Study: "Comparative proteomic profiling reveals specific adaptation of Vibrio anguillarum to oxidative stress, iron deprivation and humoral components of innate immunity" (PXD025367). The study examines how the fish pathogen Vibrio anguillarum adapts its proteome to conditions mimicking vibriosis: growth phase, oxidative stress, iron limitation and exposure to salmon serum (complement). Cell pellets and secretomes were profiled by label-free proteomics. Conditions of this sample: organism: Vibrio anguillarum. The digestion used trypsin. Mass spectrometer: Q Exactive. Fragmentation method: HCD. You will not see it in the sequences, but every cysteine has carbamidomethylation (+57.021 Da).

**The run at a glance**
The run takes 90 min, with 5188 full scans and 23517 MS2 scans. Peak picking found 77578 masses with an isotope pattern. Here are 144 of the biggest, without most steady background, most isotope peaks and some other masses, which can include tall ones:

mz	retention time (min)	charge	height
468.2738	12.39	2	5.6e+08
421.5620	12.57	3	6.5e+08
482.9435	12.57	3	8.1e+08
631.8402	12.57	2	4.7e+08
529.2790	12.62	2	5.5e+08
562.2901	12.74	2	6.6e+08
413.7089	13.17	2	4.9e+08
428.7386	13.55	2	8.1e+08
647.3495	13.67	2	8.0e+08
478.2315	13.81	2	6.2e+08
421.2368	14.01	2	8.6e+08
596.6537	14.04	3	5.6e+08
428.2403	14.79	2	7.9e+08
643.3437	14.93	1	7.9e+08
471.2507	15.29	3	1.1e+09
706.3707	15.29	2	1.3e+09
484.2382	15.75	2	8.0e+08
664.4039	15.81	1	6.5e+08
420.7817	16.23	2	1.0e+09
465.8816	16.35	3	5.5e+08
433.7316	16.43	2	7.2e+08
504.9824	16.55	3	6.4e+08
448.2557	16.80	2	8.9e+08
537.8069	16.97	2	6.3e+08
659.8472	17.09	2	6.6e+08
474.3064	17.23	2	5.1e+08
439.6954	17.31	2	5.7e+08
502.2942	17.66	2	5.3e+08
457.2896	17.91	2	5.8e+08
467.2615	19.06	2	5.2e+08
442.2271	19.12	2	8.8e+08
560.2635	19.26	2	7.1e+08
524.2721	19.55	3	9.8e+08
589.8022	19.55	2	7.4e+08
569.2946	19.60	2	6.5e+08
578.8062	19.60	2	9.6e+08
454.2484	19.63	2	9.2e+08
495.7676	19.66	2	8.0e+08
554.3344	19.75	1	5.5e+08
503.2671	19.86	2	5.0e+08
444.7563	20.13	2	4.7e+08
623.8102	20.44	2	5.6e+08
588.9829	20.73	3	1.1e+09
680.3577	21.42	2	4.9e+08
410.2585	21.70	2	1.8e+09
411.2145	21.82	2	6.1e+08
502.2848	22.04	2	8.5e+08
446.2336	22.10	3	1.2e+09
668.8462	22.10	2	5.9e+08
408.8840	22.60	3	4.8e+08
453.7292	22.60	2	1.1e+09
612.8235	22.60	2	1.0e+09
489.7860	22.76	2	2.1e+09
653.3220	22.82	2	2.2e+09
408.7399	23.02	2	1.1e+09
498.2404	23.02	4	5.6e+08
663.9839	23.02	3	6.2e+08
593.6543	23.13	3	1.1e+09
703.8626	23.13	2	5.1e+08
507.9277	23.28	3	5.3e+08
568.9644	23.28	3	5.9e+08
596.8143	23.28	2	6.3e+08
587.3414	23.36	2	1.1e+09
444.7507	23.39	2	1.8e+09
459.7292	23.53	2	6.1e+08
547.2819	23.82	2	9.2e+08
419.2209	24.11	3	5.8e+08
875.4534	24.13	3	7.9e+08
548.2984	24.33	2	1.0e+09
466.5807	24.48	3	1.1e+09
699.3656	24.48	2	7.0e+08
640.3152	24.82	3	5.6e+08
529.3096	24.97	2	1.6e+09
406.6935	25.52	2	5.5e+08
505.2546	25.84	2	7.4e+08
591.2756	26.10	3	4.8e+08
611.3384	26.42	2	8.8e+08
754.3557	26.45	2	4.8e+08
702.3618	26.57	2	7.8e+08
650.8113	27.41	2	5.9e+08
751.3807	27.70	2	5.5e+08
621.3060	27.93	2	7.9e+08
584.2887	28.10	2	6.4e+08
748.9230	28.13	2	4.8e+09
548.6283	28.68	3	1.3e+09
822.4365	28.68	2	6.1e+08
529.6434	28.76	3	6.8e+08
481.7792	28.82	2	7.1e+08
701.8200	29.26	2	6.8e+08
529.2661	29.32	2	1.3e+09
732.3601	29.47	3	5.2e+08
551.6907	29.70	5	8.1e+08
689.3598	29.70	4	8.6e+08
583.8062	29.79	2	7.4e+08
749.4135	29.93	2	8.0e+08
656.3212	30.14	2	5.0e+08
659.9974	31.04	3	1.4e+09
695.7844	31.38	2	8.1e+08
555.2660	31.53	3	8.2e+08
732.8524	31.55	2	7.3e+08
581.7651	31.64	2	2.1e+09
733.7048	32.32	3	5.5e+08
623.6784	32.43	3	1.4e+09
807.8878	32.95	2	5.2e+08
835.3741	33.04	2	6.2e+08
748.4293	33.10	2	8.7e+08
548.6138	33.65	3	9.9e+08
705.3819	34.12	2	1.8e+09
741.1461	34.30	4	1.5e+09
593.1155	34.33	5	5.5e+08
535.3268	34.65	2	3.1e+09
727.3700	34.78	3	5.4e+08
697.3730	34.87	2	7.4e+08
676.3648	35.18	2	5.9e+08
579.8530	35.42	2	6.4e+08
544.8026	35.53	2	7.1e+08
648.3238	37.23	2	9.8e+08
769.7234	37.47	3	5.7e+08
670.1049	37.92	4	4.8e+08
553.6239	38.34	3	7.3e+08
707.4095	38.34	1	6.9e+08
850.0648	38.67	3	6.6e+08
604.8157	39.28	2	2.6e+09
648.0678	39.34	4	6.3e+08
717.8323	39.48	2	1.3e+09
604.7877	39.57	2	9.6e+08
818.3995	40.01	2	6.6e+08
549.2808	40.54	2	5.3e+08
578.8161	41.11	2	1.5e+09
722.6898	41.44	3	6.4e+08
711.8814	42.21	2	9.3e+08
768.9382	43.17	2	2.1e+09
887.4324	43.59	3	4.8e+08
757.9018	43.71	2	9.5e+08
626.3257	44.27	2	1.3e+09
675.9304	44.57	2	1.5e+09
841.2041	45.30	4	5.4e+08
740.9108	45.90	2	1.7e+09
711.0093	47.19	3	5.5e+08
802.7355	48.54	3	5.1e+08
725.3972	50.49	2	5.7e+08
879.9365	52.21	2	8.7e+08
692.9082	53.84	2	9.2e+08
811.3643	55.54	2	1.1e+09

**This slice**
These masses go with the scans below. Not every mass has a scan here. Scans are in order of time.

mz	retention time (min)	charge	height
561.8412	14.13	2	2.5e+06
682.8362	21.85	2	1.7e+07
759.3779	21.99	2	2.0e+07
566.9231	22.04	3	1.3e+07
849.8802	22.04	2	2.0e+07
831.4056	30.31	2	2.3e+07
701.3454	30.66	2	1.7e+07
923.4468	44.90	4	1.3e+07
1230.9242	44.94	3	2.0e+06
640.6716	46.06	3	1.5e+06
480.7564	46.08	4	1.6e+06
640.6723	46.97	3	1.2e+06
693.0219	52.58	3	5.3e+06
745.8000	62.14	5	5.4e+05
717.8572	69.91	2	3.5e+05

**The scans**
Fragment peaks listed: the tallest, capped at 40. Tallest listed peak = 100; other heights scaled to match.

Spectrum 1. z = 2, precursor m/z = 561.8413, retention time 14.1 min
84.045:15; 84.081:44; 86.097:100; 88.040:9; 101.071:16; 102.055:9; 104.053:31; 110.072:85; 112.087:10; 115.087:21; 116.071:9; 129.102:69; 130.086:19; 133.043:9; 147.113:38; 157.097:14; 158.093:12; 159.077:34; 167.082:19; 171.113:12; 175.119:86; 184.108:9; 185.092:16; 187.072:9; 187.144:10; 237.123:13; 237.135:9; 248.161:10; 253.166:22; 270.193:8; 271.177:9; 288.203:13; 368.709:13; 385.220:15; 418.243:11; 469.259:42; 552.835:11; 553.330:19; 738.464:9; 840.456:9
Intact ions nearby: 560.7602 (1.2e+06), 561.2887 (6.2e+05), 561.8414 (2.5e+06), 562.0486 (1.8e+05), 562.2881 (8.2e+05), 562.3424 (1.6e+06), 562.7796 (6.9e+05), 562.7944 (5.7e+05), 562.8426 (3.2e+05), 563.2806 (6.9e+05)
Suggested sequence: LRDHTLVLR (prob. 0.98)
Annotation: 175.119 (y1); 288.203 (y2); 738.464 (y6); 270.193 (b2); 385.220 (b3); 368.709 (b6++); 418.243 (b7++); 158.093 (y1-NH3); 271.177 (y2-NH3); 253.166 (b2-NH3); 552.835 (precursor-H2O++); 553.330 (precursor-NH3++); 86.097 (imm(L/I)); 88.040 (imm(D)); 110.072 (imm(H)); 112.087 (imm(R-NH3))

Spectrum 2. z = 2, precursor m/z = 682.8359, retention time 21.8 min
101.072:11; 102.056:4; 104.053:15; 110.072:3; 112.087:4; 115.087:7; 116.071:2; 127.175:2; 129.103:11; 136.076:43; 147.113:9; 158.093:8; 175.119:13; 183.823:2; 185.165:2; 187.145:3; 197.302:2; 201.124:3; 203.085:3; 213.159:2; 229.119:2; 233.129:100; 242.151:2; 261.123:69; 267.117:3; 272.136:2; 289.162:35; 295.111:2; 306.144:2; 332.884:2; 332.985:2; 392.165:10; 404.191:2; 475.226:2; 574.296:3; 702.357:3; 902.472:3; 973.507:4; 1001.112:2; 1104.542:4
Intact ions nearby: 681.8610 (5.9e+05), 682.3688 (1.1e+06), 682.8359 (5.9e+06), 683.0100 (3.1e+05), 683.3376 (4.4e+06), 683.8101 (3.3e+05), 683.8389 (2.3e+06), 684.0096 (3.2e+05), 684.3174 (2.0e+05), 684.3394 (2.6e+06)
Suggested sequence: PYMASLQVADGGR (prob. 0.99)
Annotation: 175.119 (y1); 289.162 (y3); 404.191 (y4); 475.226 (y5); 574.296 (y6); 702.357 (y7); 902.472 (y9); 973.507 (y10); 1104.542 (y11); 261.123 (b2); 392.165 (b3); 158.093 (y1-NH3); 272.136 (y3-NH3); 233.129 (a2); 201.124 (internal-SL); 203.085 (internal-MA); 242.151 (internal-LQ); 267.117 (internal-YM-CO); 295.111 (internal-YM); 101.072 (imm(Q)); 104.053 (imm(M)); 112.087 (imm(R-NH3)); 136.076 (imm(Y))

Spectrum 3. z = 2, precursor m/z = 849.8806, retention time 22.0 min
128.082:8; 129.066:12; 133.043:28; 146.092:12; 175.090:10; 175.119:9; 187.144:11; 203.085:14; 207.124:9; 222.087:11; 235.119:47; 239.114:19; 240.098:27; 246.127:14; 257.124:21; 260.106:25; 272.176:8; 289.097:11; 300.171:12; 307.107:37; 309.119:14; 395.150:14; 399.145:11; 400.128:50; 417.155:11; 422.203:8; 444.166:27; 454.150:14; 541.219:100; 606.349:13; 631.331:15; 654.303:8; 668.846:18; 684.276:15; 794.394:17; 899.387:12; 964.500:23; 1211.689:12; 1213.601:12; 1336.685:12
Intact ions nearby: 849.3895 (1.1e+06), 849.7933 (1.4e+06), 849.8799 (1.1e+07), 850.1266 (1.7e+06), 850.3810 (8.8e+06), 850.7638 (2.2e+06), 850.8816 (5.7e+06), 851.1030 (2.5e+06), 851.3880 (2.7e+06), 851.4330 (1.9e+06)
Suggested sequence: QQCINGVMNLPHCQ (prob. 0.99)
Annotation: 307.107 (y2); 444.166 (y3); 541.219 (y4); 654.303 (y5); 899.387 (y7); 257.124 (b2); 417.155 (b3); 129.066 (y1-H2O); 289.097 (y2-H2O); 239.114 (b2-H2O); 240.098 (b2-NH3); 399.145 (b3-H2O); 400.128 (b3-NH3); 684.276 (b6-NH3); 207.124 (internal-PH-CO); 235.119 (internal-PH); 395.150 (internal-PHC); 133.043 (imm(C(cam)))

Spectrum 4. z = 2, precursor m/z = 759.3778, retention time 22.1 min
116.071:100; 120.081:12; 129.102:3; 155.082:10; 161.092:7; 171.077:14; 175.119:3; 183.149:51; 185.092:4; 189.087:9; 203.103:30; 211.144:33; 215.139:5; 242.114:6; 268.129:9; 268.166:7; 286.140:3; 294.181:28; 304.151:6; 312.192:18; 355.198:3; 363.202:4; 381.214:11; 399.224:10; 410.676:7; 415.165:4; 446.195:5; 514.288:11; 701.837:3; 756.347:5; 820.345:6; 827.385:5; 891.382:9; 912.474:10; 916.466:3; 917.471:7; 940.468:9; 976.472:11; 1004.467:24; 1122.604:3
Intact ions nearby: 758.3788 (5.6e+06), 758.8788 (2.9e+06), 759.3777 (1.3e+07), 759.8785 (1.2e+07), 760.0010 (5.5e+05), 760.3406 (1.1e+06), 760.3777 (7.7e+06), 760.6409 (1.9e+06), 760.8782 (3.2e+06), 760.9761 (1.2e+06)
Suggested sequence: RICQM(+15.99)DAIPITSP (prob. 0.99)
Annotation: 116.071 (y1); 203.103 (y2); 304.151 (y3); 514.288 (y5); 820.345 (b6); 410.676 (b6++); 891.382 (b7); 446.195 (b7++); 1004.467 (b8); 185.092 (y2-H2O); 286.140 (y3-H2O); 399.224 (y4-H2O); 756.347 (b6-CH4SO); 827.385 (b7-CH4SO); 940.468 (b8-CH4SO); 976.472 (a8); 161.092 (internal-TS-CO); 171.077 (internal-TS-H2O); 183.149 (internal-IP-CO); 189.087 (internal-TS); 211.144 (internal-IP); 215.139 (internal-IT); 294.181 (internal-PIT-H2O); 312.192 (internal-PIT)

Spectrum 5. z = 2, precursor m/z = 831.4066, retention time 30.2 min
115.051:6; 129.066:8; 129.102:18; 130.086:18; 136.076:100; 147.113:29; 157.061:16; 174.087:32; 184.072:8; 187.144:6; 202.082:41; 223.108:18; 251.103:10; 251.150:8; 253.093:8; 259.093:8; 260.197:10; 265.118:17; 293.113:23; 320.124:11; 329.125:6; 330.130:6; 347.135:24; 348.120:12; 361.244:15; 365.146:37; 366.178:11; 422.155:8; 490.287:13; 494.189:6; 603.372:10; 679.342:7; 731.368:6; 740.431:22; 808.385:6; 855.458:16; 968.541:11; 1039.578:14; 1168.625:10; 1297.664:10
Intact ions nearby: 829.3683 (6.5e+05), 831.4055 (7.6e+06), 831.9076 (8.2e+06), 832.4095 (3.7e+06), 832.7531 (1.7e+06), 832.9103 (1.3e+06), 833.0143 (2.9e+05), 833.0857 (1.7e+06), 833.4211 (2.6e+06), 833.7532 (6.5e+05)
Suggested sequence: NSYEEALDHLETLK (prob. 0.60); else NSYEEAIDHLETLK (prob. 0.40)
Annotation under the best match: 147.113 (y1); 260.197 (y2); 361.244 (y3); 490.287 (y4); 603.372 (y5); 740.431 (y6); 855.458 (y7); 968.541 (y8); 1039.578 (y9); 1168.625 (y10); 1297.664 (y11); 202.082 (b2); 365.146 (b3); 494.189 (b4); 129.102 (y1-H2O); 130.086 (y1-NH3); 184.072 (b2-H2O); 347.135 (b3-H2O); 348.120 (b3-NH3); 174.087 (a2); 223.108 (internal-SY-CO); 251.103 (internal-SY); 251.150 (internal-HL); 253.093 (internal-DH); 259.093 (internal-EE); 265.118 (internal-YE-CO); 293.113 (internal-YE); 330.130 (internal-EEA); 366.178 (internal-LDH); 422.155 (internal-YEE); 136.076 (imm(Y))

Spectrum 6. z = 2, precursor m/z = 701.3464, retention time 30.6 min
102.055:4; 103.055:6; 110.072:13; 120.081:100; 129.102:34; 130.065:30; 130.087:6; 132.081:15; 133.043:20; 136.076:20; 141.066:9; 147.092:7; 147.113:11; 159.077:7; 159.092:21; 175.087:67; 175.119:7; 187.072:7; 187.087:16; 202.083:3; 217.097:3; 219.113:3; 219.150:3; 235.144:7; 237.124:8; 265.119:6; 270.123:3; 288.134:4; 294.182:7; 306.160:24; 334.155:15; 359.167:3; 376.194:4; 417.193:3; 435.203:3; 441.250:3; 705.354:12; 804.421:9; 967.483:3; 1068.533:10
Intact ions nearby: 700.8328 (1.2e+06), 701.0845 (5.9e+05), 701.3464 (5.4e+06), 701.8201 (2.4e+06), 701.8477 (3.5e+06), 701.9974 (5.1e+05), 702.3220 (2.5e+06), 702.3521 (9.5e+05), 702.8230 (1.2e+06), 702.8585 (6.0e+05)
Suggested sequence: FWTYVSEINSR (prob. 0.99)
Annotation: 175.119 (y1); 376.194 (y3); 705.354 (y6); 804.421 (y7); 967.483 (y8); 1068.533 (y9); 334.155 (b2); 435.203 (b3); 359.167 (y3-NH3); 417.193 (b3-H2O); 306.160 (a2); 202.083 (internal-NS); 237.124 (internal-TY-CO); 265.119 (internal-TY); 270.123 (internal-WT-H2O); 288.134 (internal-WT); 102.055 (imm(E)); 120.081 (imm(F)); 136.076 (imm(Y)); 159.092 (imm(W))

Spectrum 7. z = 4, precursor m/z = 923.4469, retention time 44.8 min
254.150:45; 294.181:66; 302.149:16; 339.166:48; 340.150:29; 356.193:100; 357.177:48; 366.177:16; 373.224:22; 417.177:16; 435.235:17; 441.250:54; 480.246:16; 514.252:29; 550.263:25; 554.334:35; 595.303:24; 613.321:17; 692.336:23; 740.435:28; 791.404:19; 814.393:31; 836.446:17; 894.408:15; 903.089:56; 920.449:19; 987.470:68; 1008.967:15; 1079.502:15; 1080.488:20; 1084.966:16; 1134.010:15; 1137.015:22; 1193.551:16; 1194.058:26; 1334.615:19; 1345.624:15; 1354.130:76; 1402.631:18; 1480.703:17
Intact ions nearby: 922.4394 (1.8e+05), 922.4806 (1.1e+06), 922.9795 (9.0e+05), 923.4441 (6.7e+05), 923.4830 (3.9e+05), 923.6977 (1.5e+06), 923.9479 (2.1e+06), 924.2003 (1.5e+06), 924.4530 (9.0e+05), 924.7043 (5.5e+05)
Suggested sequence: NIQLDFPGVPSHLDAAVECPKGECNSDSVLFFK (prob. 0.90)
Annotation: 294.181 (y2); 441.250 (y3); 554.334 (y4); 740.435 (y6); 1402.631 (y12); 814.393 (y14++); 894.408 (y15++); 1079.502 (y19++); 1137.015 (y20++); 1193.551 (y21++); 1354.130 (y24++); 903.089 (y24+++); 1480.703 (y27++); 987.470 (y27+++); 356.193 (b3); 339.166 (b3-NH3); 254.150 (internal-PGV); 302.149 (internal-FPG); 357.177 (internal-QLD); 366.177 (internal-HLD); 417.177 (internal-DFPG); 435.235 (internal-PSHL); 550.263 (internal-PSHLD); 1194.058 (y21++ iso1)

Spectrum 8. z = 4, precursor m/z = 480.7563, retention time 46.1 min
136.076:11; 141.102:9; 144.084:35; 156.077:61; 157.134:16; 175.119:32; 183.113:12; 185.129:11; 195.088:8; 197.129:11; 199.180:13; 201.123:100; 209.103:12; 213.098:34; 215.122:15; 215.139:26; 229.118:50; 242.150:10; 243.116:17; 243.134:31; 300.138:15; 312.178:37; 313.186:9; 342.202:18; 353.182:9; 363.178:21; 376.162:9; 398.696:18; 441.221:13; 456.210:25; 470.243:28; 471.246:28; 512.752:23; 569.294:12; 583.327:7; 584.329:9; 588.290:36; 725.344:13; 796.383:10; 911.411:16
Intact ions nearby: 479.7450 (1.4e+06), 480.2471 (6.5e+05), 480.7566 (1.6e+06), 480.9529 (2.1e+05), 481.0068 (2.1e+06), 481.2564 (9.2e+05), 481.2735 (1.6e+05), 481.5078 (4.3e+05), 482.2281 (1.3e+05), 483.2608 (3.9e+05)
Suggested sequence: DLIELQALIDAHFEHR (prob. 0.99)
Annotation: 175.119 (y1); 312.178 (y2); 441.221 (y3); 588.290 (y4); 725.344 (y5); 363.178 (y5++); 796.383 (y6); 398.696 (y6++); 911.411 (y7); 456.210 (y7++); 512.752 (y8++); 569.294 (y9++); 229.118 (b2); 342.202 (b3); 471.246 (b4); 584.329 (b5); 201.123 (a2); 157.134 (internal-AL-CO); 185.129 (internal-AL); 209.103 (internal-AH); 215.139 (internal-IE-CO); 242.150 (internal-LQ); 243.134 (internal-IE); 313.186 (internal-LQA)

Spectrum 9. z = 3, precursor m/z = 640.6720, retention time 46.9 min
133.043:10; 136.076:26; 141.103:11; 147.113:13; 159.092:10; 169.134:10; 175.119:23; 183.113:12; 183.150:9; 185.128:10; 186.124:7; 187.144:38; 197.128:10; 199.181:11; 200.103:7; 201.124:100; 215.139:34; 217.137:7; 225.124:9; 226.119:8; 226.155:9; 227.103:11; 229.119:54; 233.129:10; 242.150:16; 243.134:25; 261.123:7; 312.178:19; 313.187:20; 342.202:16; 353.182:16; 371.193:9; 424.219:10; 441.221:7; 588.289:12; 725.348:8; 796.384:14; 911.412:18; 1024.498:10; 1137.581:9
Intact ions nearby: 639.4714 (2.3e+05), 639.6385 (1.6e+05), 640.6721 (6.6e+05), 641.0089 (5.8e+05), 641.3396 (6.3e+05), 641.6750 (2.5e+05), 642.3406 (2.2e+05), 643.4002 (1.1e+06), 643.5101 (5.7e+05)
Same neutral mass as scan 8, at another charge. Shared peaks include scan 8's b3, y1, y2, y3, y4, y5, y6 and y7.
Suggested sequence: DLIELQALIDAHFEHR (prob. 0.99)
Annotation: 175.119 (y1); 312.178 (y2); 441.221 (y3); 588.289 (y4); 725.348 (y5); 796.384 (y6); 911.412 (y7); 1024.498 (y8); 1137.581 (y9); 229.119 (b2); 342.202 (b3); 201.124 (a2); 185.128 (internal-AL); 200.103 (internal-QA); 215.139 (internal-IE-CO); 225.124 (internal-IE-H2O); 242.150 (internal-LQ); 243.134 (internal-IE); 313.187 (internal-LQA); 353.182 (internal-ELQ-H2O); 371.193 (internal-ELQ)

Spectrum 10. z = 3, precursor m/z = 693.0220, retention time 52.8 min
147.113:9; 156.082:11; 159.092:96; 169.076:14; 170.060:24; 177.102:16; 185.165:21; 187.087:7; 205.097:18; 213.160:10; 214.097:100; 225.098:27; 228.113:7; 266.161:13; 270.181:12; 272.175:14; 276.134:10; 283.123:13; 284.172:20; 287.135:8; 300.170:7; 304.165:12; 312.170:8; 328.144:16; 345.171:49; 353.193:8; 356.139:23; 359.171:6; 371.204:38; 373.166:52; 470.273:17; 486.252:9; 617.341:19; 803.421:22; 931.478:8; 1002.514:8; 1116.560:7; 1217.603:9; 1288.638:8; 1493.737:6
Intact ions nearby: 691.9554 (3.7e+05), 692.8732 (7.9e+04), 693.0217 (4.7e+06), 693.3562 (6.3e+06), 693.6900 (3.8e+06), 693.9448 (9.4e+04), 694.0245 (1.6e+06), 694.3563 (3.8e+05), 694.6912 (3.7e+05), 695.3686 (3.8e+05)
Suggested sequence: WWIVGFATNAQWFVSHK (prob. 0.99)
Annotation: 147.113 (y1); 284.172 (y2); 371.204 (y3); 470.273 (y4); 617.341 (y5); 803.421 (y6); 931.478 (y7); 1002.514 (y8); 1116.560 (y9); 1217.603 (y10); 1288.638 (y11); 373.166 (b2); 486.252 (b3); 266.161 (y2-H2O); 353.193 (y3-H2O); 177.102 (y3-H2O++); 300.170 (y5-H2O++); 345.171 (a2); 185.165 (internal-IV-CO); 205.097 (internal-GF); 213.160 (internal-IV); 225.098 (internal-SH); 270.181 (internal-IVG); 276.134 (internal-GFA); 287.135 (internal-ATN); 304.165 (internal-VGF); 159.092 (imm(W))

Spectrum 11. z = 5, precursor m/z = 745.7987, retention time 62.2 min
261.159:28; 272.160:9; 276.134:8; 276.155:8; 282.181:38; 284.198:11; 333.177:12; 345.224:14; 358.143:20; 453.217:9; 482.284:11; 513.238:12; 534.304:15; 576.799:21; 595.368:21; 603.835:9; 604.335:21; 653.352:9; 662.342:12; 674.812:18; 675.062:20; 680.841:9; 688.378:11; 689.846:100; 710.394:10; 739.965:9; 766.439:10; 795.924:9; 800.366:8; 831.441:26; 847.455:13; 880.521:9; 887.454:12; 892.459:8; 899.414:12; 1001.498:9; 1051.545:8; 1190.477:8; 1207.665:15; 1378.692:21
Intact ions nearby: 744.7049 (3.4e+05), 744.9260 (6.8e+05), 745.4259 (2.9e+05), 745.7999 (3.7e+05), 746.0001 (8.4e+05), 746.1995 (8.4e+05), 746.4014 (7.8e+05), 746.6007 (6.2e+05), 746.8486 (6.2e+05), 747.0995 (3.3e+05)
Suggested sequence: LFAGLPHMWLLNLGWNSLAVLPETGFHDLHGLR (prob. 0.90)
Annotation: 345.224 (y3); 482.284 (y4); 595.368 (y5); 710.394 (y6); 847.455 (y7); 1051.545 (y9); 576.799 (y10++); 1378.692 (y12); 689.846 (y12++); 795.924 (y14++); 831.441 (y15++); 261.159 (b2); 680.841 (y12-H2O++); 688.378 (b12-H2O++); 272.160 (internal-SLA); 276.134 (internal-FAG); 284.198 (internal-LAV)

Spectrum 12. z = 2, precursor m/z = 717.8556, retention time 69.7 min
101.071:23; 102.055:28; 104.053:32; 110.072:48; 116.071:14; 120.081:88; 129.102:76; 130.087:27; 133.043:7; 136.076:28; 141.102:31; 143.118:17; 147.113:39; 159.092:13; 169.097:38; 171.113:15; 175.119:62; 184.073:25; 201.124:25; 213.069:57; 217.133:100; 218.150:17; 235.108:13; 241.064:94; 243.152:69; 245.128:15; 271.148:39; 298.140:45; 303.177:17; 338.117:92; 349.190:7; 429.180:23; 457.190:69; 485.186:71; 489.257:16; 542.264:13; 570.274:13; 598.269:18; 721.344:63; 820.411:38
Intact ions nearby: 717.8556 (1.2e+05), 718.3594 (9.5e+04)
Suggested sequence: CPPFLVTMWQR (prob. 0.90)
Annotation: 175.119 (y1); 303.177 (y2); 489.257 (y3); 721.344 (y5); 820.411 (y6); 133.043 (a1); 101.071 (imm(Q)); 104.053 (imm(M)); 120.081 (imm(F)); 159.092 (imm(W))

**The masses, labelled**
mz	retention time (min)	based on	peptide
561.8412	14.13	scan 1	LRDHTLVLR
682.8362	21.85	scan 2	PYMASLQVADGGR
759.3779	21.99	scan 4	RICQM(+15.99)DAIPITSP
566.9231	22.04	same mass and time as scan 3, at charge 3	QQCINGVMNLPHCQ
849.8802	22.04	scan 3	QQCINGVMNLPHCQ
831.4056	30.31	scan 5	NSYEEALDHLETLK (I or L uncertain)
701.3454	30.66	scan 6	FWTYVSEINSR
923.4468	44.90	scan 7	NIQLDFPGVPSHLDAAVECPKGECNSDSVLFFK
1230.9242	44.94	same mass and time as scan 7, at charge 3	NIQLDFPGVPSHLDAAVECPKGECNSDSVLFFK
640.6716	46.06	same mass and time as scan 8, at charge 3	DLIELQALIDAHFEHR
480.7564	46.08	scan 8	DLIELQALIDAHFEHR
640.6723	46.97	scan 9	DLIELQALIDAHFEHR
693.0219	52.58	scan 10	WWIVGFATNAQWFVSHK
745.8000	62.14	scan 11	LFAGLPHMWLLNLGWNSLAVLPETGFHDLHGLR
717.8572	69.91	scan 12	CPPFLVTMWQR